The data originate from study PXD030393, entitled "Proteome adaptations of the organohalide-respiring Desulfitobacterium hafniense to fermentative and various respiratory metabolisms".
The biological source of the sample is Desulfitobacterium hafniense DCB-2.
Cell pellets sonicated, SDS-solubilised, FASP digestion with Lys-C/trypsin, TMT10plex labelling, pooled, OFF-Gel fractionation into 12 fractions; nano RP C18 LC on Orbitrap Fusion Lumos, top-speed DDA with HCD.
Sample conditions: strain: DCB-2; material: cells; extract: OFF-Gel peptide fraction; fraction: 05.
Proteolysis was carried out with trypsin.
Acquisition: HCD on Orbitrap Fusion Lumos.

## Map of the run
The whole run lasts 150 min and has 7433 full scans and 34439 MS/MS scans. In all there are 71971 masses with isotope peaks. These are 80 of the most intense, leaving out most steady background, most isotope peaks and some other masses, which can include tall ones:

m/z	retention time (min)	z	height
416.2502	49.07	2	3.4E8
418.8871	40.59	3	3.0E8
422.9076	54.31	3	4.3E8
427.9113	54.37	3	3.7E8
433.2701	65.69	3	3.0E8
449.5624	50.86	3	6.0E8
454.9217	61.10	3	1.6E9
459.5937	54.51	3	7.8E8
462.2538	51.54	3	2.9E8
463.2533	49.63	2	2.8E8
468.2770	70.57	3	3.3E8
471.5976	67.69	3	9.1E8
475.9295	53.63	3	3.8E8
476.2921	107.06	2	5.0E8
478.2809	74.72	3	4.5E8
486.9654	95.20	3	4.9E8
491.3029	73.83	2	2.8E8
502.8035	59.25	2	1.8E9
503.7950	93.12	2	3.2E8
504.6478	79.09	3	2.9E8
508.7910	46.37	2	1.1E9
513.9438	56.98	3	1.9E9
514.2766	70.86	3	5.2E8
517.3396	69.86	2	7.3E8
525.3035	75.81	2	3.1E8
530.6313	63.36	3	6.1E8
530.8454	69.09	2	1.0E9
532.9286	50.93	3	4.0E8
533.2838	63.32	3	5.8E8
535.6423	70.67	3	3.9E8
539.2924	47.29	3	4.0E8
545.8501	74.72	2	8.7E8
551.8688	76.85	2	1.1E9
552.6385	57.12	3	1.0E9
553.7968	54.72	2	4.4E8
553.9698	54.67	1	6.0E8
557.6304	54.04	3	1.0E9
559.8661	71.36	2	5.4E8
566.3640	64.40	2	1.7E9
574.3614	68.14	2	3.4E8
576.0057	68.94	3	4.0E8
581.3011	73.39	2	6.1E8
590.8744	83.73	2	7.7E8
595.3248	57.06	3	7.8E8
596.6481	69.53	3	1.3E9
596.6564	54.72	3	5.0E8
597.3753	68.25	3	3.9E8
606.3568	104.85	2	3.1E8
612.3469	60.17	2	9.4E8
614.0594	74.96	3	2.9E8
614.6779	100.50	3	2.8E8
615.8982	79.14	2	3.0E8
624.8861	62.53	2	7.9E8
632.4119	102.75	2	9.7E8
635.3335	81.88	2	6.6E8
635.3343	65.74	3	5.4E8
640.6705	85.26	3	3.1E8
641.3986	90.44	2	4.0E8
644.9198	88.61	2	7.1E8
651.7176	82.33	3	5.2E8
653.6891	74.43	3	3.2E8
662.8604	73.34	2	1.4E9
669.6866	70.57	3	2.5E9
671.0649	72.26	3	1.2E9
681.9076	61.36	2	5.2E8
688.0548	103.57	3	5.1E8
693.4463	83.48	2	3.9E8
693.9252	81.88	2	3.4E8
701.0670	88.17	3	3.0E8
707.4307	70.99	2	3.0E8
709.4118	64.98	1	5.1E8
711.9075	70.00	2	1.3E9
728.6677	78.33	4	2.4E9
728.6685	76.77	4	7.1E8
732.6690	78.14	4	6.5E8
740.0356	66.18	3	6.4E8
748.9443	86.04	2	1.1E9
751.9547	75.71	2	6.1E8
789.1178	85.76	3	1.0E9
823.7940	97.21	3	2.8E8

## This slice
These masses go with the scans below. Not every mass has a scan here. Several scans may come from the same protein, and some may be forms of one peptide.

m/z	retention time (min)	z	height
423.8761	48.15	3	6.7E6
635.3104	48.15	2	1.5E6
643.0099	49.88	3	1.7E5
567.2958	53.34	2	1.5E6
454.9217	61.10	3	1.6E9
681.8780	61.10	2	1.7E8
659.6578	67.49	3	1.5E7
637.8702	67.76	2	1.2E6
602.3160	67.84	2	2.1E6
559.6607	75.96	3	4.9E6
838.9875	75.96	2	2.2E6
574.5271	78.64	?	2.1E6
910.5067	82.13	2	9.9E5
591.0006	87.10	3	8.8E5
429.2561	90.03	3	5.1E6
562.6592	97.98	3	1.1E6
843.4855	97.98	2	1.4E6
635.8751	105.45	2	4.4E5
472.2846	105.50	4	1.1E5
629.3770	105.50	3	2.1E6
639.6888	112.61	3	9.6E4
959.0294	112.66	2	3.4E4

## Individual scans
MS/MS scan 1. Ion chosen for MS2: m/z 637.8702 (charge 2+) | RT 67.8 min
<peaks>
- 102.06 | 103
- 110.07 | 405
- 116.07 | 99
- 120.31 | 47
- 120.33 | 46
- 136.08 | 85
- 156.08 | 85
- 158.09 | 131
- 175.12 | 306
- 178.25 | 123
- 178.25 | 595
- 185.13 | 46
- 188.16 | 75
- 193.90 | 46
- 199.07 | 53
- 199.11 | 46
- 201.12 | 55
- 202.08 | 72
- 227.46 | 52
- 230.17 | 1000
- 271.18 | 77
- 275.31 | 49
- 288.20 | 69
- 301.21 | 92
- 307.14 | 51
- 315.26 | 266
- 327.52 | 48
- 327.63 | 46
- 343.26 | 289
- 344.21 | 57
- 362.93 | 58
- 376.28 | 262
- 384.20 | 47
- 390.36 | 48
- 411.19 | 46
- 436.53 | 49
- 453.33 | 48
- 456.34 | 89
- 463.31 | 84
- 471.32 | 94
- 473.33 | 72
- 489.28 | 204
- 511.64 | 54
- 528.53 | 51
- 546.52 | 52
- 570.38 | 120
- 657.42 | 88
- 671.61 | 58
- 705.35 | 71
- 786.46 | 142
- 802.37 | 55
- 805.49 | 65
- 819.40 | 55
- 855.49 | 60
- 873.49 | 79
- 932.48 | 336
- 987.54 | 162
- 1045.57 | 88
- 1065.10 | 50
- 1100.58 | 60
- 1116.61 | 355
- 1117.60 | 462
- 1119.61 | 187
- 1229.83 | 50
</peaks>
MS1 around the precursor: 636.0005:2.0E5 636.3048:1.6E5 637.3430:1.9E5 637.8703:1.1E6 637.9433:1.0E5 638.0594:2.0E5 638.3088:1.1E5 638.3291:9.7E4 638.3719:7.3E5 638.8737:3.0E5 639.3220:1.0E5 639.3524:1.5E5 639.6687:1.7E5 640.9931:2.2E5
Proposed peptide: [TMT6plex]-IINSESNIR
P(correct): 99%
Fragment annotation: 175.12 y1 | 288.20 y2 | 489.28 y4 | 705.35 y6 | 819.40 y7 | 932.48 y8 | 343.26 b1 | 456.34 b2 | 570.38 b3 | 657.42 b4 | 786.46 b5 | 873.49 b6 | 987.54 b7 | 158.09 y1-NH3 | 271.18 y2-NH3 | 802.37 y7-NH3 | 855.49 b6-H2O | 315.26 a1 | 102.06 immonium E | 230.17 tag ion

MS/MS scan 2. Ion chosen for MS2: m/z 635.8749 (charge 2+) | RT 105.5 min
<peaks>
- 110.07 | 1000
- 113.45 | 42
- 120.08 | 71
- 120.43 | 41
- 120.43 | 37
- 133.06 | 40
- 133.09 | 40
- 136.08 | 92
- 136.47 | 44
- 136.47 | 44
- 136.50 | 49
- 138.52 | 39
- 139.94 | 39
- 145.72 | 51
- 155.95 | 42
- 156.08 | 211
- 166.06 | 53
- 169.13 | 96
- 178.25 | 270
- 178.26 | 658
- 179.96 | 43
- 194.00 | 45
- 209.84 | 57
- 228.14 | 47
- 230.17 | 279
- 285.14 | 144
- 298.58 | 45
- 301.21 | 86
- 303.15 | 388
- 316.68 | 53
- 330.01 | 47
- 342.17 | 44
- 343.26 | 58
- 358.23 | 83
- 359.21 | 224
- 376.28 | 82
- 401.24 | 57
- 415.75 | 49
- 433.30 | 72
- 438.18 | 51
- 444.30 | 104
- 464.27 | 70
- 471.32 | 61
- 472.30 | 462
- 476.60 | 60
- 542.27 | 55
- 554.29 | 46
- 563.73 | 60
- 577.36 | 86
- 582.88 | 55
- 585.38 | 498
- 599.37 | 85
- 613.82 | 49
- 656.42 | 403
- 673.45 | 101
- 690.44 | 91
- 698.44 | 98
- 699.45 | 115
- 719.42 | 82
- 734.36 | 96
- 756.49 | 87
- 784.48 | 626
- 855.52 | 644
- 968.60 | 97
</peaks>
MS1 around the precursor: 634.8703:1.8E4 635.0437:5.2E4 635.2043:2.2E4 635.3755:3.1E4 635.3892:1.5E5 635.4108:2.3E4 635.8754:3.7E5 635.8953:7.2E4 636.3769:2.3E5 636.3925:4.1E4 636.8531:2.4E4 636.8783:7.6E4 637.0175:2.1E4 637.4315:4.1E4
Proposed peptide: [TMT6plex]-ELIAQAIHF
P(correct): 99%
Fragment annotation: 303.15 y2 | 359.21 b1 | 472.30 b2 | 585.38 b3 | 656.42 b4 | 784.48 b5 | 855.52 b6 | 968.60 b7 | 285.14 y2-H2O | 444.30 a2 | 756.49 a5 | 110.07 immonium H | 120.08 immonium F | 230.17 tag ion

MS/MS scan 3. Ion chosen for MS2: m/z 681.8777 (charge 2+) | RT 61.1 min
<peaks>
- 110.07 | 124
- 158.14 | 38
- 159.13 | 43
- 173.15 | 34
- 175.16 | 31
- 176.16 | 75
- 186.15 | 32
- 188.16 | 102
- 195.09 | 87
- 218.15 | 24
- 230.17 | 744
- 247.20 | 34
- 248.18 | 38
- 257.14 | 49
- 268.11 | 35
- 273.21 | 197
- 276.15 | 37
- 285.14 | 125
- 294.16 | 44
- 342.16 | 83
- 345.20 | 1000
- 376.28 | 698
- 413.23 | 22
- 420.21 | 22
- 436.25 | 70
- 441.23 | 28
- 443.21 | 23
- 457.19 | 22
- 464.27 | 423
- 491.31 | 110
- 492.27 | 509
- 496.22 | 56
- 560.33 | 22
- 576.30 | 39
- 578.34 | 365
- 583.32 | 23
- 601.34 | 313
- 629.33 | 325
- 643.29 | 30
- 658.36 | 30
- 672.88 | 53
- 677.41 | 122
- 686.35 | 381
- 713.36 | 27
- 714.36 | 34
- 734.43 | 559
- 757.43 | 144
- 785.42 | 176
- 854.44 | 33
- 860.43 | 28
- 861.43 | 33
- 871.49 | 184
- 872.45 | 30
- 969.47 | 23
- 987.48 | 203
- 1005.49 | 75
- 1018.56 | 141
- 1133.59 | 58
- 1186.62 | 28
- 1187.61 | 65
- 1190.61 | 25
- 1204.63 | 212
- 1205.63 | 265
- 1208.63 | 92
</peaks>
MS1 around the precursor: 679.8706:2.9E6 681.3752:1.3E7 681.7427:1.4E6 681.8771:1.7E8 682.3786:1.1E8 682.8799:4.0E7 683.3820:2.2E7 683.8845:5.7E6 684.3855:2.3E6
Proposed peptide: [TMT6plex]-DFHGVSDK[TMT6plex]
P(correct): 99%
Fragment annotation: 376.28 y1 | 491.31 y2 | 578.34 y3 | 677.41 y4 | 734.43 y5 | 871.49 y6 | 436.25 y6++ | 1018.56 y7 | 345.20 b1 | 492.27 b2 | 629.33 b3 | 686.35 b4 | 785.42 b5 | 872.45 b6 | 987.48 b7 | 560.33 y3-H2O | 854.44 b6-H2O | 969.47 b7-H2O | 464.27 a2 | 601.34 a3 | 658.36 a4 | 757.43 a5 | 672.88 parent-H2O++ | 195.09 internal HG | 257.14 internal FH-CO | 285.14 internal FH | 294.16 internal HGV | 342.16 internal FHG | 441.23 internal FHGV | 110.07 immonium H | 230.17 tag ion

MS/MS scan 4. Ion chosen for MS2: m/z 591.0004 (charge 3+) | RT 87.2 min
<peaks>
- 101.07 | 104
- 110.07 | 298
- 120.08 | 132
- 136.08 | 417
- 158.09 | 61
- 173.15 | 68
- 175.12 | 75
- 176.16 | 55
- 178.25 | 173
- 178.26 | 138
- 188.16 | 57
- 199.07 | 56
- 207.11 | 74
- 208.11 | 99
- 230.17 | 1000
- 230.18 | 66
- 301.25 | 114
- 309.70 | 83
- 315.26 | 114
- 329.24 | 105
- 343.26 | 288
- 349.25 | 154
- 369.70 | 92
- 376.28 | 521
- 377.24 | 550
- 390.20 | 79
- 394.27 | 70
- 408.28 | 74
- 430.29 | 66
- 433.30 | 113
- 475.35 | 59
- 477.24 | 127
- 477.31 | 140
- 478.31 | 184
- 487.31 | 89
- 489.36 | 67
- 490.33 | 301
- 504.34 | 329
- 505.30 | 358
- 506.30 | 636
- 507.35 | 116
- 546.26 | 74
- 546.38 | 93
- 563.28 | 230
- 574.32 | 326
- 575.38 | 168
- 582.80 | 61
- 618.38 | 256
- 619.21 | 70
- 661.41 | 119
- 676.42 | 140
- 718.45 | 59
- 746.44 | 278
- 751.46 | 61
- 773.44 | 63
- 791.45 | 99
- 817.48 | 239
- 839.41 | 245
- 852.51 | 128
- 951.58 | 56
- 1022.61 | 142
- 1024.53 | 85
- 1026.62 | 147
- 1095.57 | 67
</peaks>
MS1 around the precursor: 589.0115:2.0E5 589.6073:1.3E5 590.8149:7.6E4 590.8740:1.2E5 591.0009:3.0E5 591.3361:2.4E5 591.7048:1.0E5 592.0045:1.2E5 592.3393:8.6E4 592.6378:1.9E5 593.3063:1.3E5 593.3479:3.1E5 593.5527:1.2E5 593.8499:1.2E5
Proposed peptide: [TMT6plex]-LFQQAYDTAQK[TMT6plex]
P(correct): 99%
Fragment annotation: 376.28 y1 | 504.34 y2 | 575.38 y3 | 676.42 y4 | 791.45 y5 | 343.26 b1 | 490.33 b2 | 618.38 b3 | 746.44 b4 | 817.48 b5 | 1095.57 b7 | 487.31 y2-NH3 | 773.44 y5-H2O | 315.26 a1 | 718.45 a4 | 101.07 immonium Q | 120.08 immonium F | 136.08 immonium Y | 230.17 tag ion

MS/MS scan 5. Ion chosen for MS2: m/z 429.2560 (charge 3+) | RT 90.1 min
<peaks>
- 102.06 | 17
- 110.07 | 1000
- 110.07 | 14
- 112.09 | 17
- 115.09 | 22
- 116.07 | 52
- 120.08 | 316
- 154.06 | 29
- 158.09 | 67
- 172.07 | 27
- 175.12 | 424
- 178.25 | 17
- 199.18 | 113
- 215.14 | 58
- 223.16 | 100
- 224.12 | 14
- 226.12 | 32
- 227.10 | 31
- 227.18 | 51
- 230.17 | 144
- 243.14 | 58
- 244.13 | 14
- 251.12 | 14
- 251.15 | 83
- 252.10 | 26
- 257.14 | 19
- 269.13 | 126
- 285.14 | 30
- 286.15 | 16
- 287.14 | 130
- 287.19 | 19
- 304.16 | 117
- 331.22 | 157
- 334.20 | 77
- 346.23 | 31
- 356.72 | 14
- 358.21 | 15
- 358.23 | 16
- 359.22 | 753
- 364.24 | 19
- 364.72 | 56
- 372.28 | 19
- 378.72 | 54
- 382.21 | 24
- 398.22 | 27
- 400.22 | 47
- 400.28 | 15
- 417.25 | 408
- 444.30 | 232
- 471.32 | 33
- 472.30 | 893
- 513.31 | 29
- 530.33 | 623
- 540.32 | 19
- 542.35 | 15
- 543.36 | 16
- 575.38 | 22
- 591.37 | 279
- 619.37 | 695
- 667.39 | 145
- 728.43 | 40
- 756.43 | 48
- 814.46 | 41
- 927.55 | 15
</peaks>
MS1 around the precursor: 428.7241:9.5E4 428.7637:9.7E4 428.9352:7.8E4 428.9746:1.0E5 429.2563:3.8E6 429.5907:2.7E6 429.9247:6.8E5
Proposed peptide: [TMT6plex]-ELFHLIER
P(correct): 99%
Fragment annotation: 175.12 y1 | 304.16 y2 | 417.25 y3 | 530.33 y4 | 667.39 y5 | 334.20 y5++ | 814.46 y6 | 927.55 y7 | 359.22 b1 | 472.30 b2 | 619.37 b3 | 756.43 b4 | 378.72 b4++ | 158.09 y1-NH3 | 286.15 y2-H2O | 287.14 y2-NH3 | 400.22 y3-NH3 | 513.31 y4-NH3 | 331.22 a1 | 444.30 a2 | 591.37 a3 | 728.43 a4 | 199.18 internal LI-CO | 215.14 internal IE-CO | 223.16 internal HL-CO | 227.18 internal LI | 243.14 internal IE | 251.15 internal HL | 257.14 internal FH-CO | 285.14 internal FH | 364.24 internal HLI | 398.22 internal LFH | 102.06 immonium E | 110.07 immonium H | 112.09 immonium R-NH3 | 120.08 immonium F | 230.17 tag ion

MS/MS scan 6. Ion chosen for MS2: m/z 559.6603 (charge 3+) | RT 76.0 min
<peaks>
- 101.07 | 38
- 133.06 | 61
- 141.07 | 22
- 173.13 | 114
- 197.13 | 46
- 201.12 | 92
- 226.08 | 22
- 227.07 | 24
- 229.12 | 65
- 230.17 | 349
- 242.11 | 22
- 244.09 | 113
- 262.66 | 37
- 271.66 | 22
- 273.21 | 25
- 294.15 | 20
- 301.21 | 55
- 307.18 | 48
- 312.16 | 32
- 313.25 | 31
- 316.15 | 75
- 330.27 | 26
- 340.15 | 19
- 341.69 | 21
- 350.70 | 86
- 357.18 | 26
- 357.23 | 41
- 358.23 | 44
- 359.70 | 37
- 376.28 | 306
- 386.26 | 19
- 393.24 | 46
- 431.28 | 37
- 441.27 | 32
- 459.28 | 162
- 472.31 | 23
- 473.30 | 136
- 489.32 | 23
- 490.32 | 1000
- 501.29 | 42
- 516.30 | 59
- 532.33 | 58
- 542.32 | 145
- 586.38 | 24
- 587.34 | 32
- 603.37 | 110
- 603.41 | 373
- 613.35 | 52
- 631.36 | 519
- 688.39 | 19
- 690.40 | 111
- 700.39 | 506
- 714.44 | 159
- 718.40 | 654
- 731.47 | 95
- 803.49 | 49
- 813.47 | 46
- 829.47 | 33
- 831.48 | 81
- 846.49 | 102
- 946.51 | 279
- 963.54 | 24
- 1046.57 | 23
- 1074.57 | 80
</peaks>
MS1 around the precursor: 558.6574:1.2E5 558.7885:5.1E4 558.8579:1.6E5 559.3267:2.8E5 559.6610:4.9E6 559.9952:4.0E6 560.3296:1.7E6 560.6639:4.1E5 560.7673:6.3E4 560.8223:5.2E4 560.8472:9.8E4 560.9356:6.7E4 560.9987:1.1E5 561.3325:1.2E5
Proposed peptide: [TMT6plex]-AGTTASLDQLNK[TMT6plex]
P(correct): 99%
Fragment annotation: 376.28 y1 | 490.32 y2 | 603.41 y3 | 731.47 y4 | 846.49 y5 | 301.21 b1 | 358.23 b2 | 459.28 b3 | 631.36 b5 | 718.40 b6 | 831.48 b7 | 946.51 b8 | 1074.57 b9 | 472.31 y2-H2O | 473.30 y2-NH3 | 586.38 y3-NH3 | 714.44 y4-NH3 | 829.47 y5-NH3 | 441.27 b3-H2O | 542.32 b4-H2O | 613.35 b5-H2O | 700.39 b6-H2O | 813.47 b7-H2O | 273.21 a1 | 431.28 a3 | 603.37 a5 | 690.40 a6 | 803.49 a7 | 1046.57 a9 | 173.13 internal SL-CO | 201.12 internal SL | 229.12 internal LD | 244.09 internal DQ | 316.15 internal SLD | 357.18 internal LDQ | 101.07 immonium Q | 230.17 tag ion

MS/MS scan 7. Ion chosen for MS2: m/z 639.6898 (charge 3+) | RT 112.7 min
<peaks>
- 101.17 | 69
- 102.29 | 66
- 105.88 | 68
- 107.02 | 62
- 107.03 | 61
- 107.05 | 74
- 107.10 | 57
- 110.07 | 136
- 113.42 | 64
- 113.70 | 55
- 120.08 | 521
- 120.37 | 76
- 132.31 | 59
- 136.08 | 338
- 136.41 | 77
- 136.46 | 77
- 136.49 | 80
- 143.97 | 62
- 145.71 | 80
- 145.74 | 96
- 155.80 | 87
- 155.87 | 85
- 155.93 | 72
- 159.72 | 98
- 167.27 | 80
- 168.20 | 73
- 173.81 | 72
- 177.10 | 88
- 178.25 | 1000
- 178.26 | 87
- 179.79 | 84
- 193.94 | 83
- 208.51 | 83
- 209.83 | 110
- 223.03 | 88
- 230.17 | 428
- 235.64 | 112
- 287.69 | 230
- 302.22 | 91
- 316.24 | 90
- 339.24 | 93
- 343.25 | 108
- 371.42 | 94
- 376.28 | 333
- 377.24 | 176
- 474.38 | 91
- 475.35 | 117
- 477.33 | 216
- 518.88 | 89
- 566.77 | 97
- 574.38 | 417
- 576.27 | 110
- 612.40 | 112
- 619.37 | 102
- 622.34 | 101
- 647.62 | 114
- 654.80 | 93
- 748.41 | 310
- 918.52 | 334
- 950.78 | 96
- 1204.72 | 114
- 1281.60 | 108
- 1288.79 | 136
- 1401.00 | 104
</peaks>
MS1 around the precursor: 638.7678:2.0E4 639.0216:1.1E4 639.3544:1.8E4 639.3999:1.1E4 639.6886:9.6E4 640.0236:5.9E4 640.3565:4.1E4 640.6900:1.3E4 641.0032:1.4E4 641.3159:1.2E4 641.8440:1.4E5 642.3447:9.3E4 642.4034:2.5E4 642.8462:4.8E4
Proposed peptide: [TMT6plex]-FIEEIGFYDPTK[TMT6plex]
P(correct): 99%
Fragment annotation: 376.28 y1 | 477.33 y2 | 574.38 y3 | 287.69 y3++ | 377.24 b1 | 619.37 b3 | 748.41 b4 | 918.52 b6 | 120.08 immonium F | 136.08 immonium Y | 230.17 tag ion

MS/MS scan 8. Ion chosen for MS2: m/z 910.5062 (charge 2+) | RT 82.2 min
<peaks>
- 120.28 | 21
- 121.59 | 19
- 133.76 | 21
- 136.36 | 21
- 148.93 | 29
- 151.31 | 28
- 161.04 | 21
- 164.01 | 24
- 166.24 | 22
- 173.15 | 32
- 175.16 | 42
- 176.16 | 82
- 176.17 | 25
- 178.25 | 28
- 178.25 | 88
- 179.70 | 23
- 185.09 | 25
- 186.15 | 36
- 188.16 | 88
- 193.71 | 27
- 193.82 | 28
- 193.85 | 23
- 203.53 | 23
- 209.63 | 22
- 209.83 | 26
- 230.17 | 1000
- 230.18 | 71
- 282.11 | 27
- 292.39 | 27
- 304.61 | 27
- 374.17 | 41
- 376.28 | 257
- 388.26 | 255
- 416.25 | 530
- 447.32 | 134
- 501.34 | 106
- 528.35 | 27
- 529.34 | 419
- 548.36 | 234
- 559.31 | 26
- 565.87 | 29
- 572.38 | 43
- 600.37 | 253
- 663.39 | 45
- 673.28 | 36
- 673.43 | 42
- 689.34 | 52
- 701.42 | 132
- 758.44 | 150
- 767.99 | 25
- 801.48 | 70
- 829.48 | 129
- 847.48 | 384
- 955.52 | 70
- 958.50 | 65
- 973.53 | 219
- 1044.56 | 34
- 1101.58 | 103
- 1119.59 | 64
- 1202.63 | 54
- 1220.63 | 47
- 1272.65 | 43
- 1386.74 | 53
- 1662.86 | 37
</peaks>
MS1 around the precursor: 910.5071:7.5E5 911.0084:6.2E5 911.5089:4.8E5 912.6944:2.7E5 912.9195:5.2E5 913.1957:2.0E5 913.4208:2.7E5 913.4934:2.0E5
Proposed peptide: no peptide assigned

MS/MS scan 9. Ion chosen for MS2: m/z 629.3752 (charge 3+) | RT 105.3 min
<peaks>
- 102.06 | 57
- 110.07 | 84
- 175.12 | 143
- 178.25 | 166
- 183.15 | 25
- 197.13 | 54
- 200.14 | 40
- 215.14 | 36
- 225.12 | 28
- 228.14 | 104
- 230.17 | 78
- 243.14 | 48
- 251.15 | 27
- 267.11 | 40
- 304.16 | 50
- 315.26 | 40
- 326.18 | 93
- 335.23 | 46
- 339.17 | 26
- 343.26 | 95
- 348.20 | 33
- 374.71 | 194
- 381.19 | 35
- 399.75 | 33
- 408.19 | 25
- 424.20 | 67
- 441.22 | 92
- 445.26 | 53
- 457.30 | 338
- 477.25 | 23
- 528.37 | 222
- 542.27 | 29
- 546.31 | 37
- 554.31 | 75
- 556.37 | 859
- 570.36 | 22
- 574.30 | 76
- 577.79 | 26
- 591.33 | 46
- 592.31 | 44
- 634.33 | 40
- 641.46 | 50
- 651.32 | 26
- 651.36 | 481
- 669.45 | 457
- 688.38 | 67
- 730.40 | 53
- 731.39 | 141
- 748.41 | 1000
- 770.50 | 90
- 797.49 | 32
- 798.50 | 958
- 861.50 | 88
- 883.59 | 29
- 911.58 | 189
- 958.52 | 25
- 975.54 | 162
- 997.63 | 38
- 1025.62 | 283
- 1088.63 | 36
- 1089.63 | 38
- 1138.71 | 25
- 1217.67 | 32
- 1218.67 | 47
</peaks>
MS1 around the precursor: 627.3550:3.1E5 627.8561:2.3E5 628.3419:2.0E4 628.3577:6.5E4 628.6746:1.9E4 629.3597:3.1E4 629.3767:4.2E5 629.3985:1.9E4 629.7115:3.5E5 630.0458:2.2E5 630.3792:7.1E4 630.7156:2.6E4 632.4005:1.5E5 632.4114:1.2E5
Proposed peptide: [TMT6plex]-LNVIEINLPPLHER
P(correct): 99%
Fragment annotation: 175.12 y1 | 304.16 y2 | 441.22 y3 | 554.31 y4 | 651.36 y5 | 326.18 y5++ | 748.41 y6 | 374.71 y6++ | 861.50 y7 | 975.54 y8 | 1088.63 y9 | 1217.67 y10 | 343.26 b1 | 457.30 b2 | 556.37 b3 | 669.45 b4 | 798.50 b5 | 911.58 b6 | 1025.62 b7 | 1138.71 b8 | 424.20 y3-NH3 | 634.33 y5-NH3 | 730.40 y6-H2O | 731.39 y6-NH3 | 958.52 y8-NH3 | 315.26 a1 | 528.37 a3 | 641.46 a4 | 770.50 a5 | 883.59 a6 | 997.63 a7 | 200.14 internal IN-CO | 215.14 internal IE-CO | 225.12 internal IE-H2O | 228.14 internal IN | 243.14 internal IE | 251.15 internal LH | 267.11 internal HE | 348.20 internal PLH | 445.26 internal PPLH | 477.25 internal PLHE | 574.30 internal PPLHE | 102.06 immonium E | 110.07 immonium H | 230.17 tag ion | 1089.63 y9 isotope | 1218.67 y10 isotope

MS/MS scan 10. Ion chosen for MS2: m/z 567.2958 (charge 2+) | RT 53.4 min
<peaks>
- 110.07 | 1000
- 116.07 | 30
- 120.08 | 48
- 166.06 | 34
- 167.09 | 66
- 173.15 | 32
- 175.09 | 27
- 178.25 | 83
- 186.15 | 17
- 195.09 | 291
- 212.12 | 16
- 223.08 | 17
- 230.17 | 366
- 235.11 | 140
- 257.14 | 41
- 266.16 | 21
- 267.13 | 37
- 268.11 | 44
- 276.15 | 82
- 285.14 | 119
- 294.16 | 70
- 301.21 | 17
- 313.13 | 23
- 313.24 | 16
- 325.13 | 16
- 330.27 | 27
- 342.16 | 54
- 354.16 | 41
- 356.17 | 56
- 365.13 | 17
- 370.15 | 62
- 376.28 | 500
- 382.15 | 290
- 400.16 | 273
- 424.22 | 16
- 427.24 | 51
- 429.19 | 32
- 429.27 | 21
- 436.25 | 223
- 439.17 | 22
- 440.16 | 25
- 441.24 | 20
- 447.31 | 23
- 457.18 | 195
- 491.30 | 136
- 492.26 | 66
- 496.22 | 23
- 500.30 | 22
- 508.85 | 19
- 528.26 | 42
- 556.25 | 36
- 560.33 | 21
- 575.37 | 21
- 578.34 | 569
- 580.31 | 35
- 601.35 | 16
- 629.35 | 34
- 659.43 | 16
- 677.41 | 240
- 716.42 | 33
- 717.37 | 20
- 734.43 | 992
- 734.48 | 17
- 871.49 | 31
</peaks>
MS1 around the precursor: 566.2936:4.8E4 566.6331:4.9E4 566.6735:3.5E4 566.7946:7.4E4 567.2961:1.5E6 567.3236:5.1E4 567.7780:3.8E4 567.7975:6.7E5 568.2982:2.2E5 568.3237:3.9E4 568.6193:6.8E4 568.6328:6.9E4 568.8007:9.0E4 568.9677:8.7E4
Against scan 3, the neutral mass is about 229.16 Da lighter. The peaks in common include that scan's y1, y2, y3, y4, y5, y6 and y6++. Moved by the same mass: that scan's b3 to 400.16, b4 to 457.18, b5 to 556.25.
Proposed peptide: DFHGVSDK[TMT6plex]
P(correct): 99%
Fragment annotation: 376.28 y1 | 491.30 y2 | 578.34 y3 | 677.41 y4 | 734.43 y5 | 871.49 y6 | 436.25 y6++ | 400.16 b3 | 457.18 b4 | 556.25 b5 | 560.33 y3-H2O | 716.42 y5-H2O | 427.24 y6-H2O++ | 382.15 b3-H2O | 439.17 b4-H2O | 235.11 a2 | 429.19 a4 | 528.26 a5 | 167.09 internal HG-CO | 195.09 internal HG | 257.14 internal FH-CO | 285.14 internal FH | 294.16 internal HGV | 342.16 internal FHG | 110.07 immonium H | 120.08 immonium F | 230.17 tag ion

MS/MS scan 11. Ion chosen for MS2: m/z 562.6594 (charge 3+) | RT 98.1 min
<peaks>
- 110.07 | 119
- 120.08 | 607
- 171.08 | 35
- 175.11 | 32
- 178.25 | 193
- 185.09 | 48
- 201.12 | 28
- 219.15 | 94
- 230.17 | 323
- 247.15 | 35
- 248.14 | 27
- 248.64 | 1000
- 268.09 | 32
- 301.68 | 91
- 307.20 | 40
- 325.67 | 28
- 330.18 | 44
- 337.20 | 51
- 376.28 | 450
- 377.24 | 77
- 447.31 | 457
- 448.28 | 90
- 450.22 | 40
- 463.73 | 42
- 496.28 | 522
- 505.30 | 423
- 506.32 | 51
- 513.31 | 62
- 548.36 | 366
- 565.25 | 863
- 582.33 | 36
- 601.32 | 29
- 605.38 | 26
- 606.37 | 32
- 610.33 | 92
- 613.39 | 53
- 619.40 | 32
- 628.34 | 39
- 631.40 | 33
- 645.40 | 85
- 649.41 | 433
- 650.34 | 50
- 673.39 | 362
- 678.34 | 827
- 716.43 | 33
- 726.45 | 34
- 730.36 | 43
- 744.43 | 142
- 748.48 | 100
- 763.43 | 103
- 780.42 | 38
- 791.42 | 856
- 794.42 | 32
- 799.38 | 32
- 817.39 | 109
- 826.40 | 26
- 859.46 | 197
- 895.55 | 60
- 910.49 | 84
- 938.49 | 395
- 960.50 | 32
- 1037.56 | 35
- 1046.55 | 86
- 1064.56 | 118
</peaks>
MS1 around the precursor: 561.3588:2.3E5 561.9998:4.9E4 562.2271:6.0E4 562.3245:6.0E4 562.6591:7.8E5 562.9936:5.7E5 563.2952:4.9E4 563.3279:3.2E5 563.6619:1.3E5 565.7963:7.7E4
Proposed peptide: [TMT6plex]-GM[Dioxidation]DIIFVTTAK[TMT6plex]
P(correct): 90%
Fragment annotation: 376.28 y1 | 447.31 y2 | 548.36 y3 | 649.41 y4 | 748.48 y5 | 895.55 y6 | 448.28 y6++ | 450.22 b2 | 565.25 b3 | 678.34 b4 | 791.42 b5 | 938.49 b6 | 1037.56 b7 | 631.40 y4-H2O | 650.34 a4 | 763.43 a5 | 910.49 a6 | 201.12 internal VT | 219.15 internal FV-CO | 247.15 internal FV | 120.08 immonium F | 230.17 tag ion

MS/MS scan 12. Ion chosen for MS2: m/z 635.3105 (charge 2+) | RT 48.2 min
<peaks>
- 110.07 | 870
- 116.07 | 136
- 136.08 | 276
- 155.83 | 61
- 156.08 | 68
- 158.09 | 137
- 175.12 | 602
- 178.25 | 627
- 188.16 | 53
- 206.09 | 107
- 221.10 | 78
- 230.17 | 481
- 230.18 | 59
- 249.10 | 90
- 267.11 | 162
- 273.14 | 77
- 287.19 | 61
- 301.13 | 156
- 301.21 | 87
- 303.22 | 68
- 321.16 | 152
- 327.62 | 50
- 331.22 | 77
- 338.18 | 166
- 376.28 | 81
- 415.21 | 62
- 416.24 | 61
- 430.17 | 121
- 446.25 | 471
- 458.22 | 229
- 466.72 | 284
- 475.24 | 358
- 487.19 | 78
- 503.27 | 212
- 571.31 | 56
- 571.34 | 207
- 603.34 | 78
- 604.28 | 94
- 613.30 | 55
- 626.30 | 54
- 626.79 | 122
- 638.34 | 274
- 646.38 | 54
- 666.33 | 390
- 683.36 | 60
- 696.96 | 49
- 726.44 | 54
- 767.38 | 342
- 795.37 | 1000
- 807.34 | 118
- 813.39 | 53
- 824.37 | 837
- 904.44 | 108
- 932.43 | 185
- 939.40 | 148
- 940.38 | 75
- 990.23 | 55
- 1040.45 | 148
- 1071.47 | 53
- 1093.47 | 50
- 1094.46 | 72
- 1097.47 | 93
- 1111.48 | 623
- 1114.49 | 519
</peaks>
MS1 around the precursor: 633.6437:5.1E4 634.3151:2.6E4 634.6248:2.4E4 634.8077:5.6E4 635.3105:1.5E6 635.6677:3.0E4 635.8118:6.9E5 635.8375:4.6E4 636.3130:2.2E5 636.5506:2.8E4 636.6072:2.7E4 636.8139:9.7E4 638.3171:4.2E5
Proposed peptide: [TMT6plex]-TDGYEHYR
P(correct): 99%
Fragment annotation: 175.12 y1 | 338.18 y2 | 475.24 y3 | 604.28 y4 | 824.37 y6 | 939.40 y7 | 331.22 b1 | 446.25 b2 | 503.27 b3 | 666.33 b4 | 795.37 b5 | 932.43 b6 | 466.72 b6++ | 158.09 y1-NH3 | 321.16 y2-NH3 | 458.22 y3-NH3 | 807.34 y6-NH3 | 303.22 a1 | 638.34 a4 | 767.38 a5 | 904.44 a6 | 626.30 parent-H2O++ | 626.79 parent-NH3++ | 249.10 internal EH-H2O | 267.11 internal EH | 273.14 internal HY-CO | 301.13 internal HY | 430.17 internal YEH | 487.19 internal GYEH | 110.07 immonium H | 136.08 immonium Y | 230.17 tag ion

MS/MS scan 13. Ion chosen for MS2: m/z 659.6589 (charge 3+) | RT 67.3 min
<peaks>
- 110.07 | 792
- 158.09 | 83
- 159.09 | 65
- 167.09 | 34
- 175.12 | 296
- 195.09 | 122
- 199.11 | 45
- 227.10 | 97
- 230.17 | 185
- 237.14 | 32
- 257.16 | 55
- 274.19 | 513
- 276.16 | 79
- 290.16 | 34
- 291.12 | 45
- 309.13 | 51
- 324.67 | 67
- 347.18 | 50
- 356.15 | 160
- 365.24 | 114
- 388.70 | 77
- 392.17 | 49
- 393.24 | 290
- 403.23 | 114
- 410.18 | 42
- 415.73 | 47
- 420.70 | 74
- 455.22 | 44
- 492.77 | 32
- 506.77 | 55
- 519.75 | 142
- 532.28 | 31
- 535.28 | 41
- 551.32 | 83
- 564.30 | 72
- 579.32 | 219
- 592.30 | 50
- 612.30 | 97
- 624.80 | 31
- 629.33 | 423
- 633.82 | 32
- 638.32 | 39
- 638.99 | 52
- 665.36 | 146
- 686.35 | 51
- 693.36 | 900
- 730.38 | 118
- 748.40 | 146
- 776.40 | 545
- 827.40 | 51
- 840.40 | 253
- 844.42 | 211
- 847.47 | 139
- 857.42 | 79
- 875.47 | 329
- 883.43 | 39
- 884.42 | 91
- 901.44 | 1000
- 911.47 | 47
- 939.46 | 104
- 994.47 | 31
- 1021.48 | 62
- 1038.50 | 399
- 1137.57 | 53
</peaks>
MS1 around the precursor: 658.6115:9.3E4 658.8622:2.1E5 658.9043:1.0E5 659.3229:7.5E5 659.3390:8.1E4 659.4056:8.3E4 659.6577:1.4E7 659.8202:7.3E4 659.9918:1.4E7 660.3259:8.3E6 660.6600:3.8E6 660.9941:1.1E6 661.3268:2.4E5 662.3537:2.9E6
Proposed peptide: [TMT6plex]-YWNM[Oxidation]VHGNTPEEVR
P(correct): 99%
Fragment annotation: 175.12 y1 | 274.19 y2 | 403.23 y3 | 532.28 y4 | 629.33 y5 | 730.38 y6 | 844.42 y7 | 901.44 y8 | 1038.50 y9 | 519.75 y9++ | 1137.57 y10 | 393.24 b1 | 579.32 b2 | 693.36 b3 | 840.40 b4 | 939.46 b5 | 158.09 y1-NH3 | 257.16 y2-NH3 | 612.30 y5-NH3 | 827.40 y7-NH3 | 883.43 y8-H2O | 884.42 y8-NH3 | 1021.48 y9-NH3 | 776.40 b4-CH4SO | 875.47 b5-CH4SO | 365.24 a1 | 551.32 a2 | 665.36 a3 | 911.47 a5 | 638.32 parent-CH4SO+++ | 167.09 internal HG-CO | 195.09 internal HG | 199.11 internal TP | 227.10 internal PE | 237.14 internal VH | 309.13 internal HGN | 356.15 internal PEE | 410.18 internal HGNT | 455.22 internal PEEV | 110.07 immonium H | 159.09 immonium W | 230.17 tag ion

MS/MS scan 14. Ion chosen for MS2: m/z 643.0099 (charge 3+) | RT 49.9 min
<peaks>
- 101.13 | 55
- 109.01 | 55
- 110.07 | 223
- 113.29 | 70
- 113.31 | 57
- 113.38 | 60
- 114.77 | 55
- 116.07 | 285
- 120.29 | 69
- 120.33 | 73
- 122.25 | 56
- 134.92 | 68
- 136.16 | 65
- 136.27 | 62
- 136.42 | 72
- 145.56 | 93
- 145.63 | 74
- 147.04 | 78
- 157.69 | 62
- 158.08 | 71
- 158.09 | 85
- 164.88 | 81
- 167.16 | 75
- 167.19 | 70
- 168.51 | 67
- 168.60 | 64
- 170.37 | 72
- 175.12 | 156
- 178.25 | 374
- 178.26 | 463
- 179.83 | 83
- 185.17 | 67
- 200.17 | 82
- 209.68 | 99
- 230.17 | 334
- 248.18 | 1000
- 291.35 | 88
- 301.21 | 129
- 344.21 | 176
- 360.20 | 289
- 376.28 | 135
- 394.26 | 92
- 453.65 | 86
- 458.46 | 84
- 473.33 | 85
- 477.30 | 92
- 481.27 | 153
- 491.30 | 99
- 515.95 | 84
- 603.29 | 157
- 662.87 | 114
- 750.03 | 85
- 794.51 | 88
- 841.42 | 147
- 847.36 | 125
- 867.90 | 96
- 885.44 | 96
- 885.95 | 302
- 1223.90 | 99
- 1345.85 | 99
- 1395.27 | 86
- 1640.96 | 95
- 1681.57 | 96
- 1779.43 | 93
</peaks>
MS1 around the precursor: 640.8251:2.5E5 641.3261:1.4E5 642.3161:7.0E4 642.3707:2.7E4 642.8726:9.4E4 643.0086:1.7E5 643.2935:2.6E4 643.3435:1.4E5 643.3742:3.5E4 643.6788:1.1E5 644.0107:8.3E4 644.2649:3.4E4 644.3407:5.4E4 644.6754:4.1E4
Proposed peptide: no reliable match

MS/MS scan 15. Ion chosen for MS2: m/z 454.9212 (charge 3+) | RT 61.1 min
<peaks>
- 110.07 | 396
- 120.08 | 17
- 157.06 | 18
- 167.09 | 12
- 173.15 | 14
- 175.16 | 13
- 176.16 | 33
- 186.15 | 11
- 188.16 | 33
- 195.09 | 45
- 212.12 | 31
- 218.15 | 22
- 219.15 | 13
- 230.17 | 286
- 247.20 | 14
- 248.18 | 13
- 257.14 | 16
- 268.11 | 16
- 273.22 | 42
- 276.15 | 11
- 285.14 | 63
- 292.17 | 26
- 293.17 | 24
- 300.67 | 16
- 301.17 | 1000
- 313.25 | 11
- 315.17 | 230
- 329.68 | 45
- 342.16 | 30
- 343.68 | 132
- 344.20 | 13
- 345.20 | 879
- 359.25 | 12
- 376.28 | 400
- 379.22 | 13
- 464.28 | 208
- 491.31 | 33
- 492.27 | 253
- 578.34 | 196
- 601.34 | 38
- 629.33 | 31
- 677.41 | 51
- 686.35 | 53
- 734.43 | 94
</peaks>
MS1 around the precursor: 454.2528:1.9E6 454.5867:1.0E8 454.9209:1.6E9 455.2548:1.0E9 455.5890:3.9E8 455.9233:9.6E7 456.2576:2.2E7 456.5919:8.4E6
Same neutral mass as scan 3, at another charge and at about the same time. Recurring here: that scan's b2, b3, b4, y1, y2, y3, y4 and y5.
Proposed peptide: [TMT6plex]-DFHGVSDK[TMT6plex]
P(correct): 99%
Fragment annotation: 376.28 y1 | 491.31 y2 | 578.34 y3 | 677.41 y4 | 734.43 y5 | 345.20 b1 | 492.27 b2 | 629.33 b3 | 315.17 b3++ | 686.35 b4 | 343.68 b4++ | 359.25 y1-NH3 | 464.28 a2 | 601.34 a3 | 167.09 internal HG-CO | 195.09 internal HG | 257.14 internal FH-CO | 285.14 internal FH | 342.16 internal FHG | 110.07 immonium H | 120.08 immonium F | 230.17 tag ion

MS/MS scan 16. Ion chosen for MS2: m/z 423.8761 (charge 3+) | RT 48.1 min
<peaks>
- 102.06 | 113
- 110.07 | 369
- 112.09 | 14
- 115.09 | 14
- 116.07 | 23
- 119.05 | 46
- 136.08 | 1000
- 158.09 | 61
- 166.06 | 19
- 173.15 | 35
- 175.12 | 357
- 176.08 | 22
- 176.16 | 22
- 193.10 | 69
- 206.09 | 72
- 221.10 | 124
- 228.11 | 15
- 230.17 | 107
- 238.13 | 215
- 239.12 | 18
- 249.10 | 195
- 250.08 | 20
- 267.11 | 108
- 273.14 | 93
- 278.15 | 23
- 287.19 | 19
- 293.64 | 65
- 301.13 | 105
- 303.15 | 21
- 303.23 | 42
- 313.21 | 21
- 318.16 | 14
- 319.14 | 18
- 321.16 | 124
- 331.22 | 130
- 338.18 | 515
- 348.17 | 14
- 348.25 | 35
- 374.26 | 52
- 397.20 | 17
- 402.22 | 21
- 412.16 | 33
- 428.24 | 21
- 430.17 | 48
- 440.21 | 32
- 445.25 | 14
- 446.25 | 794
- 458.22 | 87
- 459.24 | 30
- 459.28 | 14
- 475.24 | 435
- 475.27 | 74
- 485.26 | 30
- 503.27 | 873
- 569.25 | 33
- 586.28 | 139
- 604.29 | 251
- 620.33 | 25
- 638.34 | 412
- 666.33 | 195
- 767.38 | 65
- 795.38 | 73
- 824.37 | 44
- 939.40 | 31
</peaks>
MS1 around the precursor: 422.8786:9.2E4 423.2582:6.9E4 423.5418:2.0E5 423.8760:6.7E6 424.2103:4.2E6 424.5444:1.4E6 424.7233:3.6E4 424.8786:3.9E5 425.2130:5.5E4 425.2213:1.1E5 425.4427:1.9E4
The same neutral mass as scan 12, in a different charge state and at about the same time. Recurring here: that scan's b4, b5, y1, y2, y3, y4, y6 and y7.
Proposed peptide: [TMT6plex]-TDGYEHYR
P(correct): 99%
Fragment annotation: 175.12 y1 | 338.18 y2 | 475.24 y3 | 238.13 y3++ | 604.29 y4 | 824.37 y6 | 939.40 y7 | 331.22 b1 | 446.25 b2 | 503.27 b3 | 666.33 b4 | 795.38 b5 | 158.09 y1-NH3 | 321.16 y2-NH3 | 458.22 y3-NH3 | 586.28 y4-H2O | 293.64 y4-H2O++ | 428.24 b2-H2O | 485.26 b3-H2O | 303.23 a1 | 475.27 a3 | 638.34 a4 | 767.38 a5 | 239.12 internal EH-CO | 249.10 internal EH-H2O | 267.11 internal EH | 273.14 internal HY-CO | 301.13 internal HY | 412.16 internal YEH-H2O | 430.17 internal YEH | 102.06 immonium E | 110.07 immonium H | 112.09 immonium R-NH3 | 136.08 immonium Y | 230.17 tag ion

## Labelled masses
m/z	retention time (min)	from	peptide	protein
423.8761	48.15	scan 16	[TMT6plex]-TDGYEHYR	Sigma54 specific transcriptional regulator, Fis family (B8FYI7)
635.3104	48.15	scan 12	[TMT6plex]-TDGYEHYR	Sigma54 specific transcriptional regulator, Fis family (B8FYI7)
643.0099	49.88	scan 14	not assigned	-
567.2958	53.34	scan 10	DFHGVSDK[TMT6plex]	rplE
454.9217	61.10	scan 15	[TMT6plex]-DFHGVSDK[TMT6plex]	rplE
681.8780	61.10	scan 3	[TMT6plex]-DFHGVSDK[TMT6plex]	rplE
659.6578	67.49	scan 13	[TMT6plex]-YWNM[Oxidation]VHGNTPEEVR	NADPH-dependent FMN reductase (B8FVA6)
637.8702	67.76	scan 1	[TMT6plex]-IINSESNIR	Efflux transporter, RND family, MFP subunit (B8FP75)
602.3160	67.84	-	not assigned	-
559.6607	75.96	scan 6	[TMT6plex]-AGTTASLDQLNK[TMT6plex]	NADPH-dependent FMN reductase (B8FVA6)
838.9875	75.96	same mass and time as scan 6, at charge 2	[TMT6plex]-AGTTASLDQLNK[TMT6plex]	NADPH-dependent FMN reductase (B8FVA6)
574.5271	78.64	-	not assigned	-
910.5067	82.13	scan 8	not assigned	-
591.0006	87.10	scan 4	[TMT6plex]-LFQQAYDTAQK[TMT6plex]	Efflux transporter, RND family, MFP subunit (B8FP75)
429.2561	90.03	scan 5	[TMT6plex]-ELFHLIER	Stage 0 sporulation protein A homolog (B8FXS0)
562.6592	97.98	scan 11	[TMT6plex]-GM[Dioxidation]DIIFVTTAK[TMT6plex]	rplE
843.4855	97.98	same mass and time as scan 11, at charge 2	[TMT6plex]-GM[Dioxidation]DIIFVTTAK[TMT6plex]	rplE
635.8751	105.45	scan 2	[TMT6plex]-ELIAQAIHF	Stage 0 sporulation protein A homolog (B8FXS0)
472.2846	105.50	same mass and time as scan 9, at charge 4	[TMT6plex]-LNVIEINLPPLHER	Sigma54 specific transcriptional regulator, Fis family (B8FYI7)
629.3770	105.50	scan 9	[TMT6plex]-LNVIEINLPPLHER	Sigma54 specific transcriptional regulator, Fis family (B8FYI7)
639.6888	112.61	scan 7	[TMT6plex]-FIEEIGFYDPTK[TMT6plex]	rpsP
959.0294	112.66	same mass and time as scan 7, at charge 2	[TMT6plex]-FIEEIGFYDPTK[TMT6plex]	rpsP

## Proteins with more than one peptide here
- Scans 1 and 4: 2 peptides of Efflux transporter, RND family, MFP subunit (Dhaf_1550, B8FP75). These scans cover residues 130-149 of its 413 residues.
- Scans 2 and 5: 2 peptides of Stage 0 sporulation protein A homolog (Dhaf_4674, B8FXS0). These scans cover residues 180-188 and 364-371 of its 463 residues.
- Scans 3, 10, 11 and 15: 2 peptides of Large ribosomal subunit protein uL5 (rplE, B8G1X8). These scans cover residues 113-120 and 151-161 of its 179 residues.
- Scans 6 and 13: 2 peptides of NADPH-dependent FMN reductase (Dhaf_2588, B8FVA6). These scans cover residues 126-137 and 151-164 of its 210 residues.
- Scans 9, 12 and 16: 2 peptides of Sigma54 specific transcriptional regulator, Fis family (Dhaf_1014, B8FYI7). These scans cover residues 135-142 and 493-506 of its 645 residues.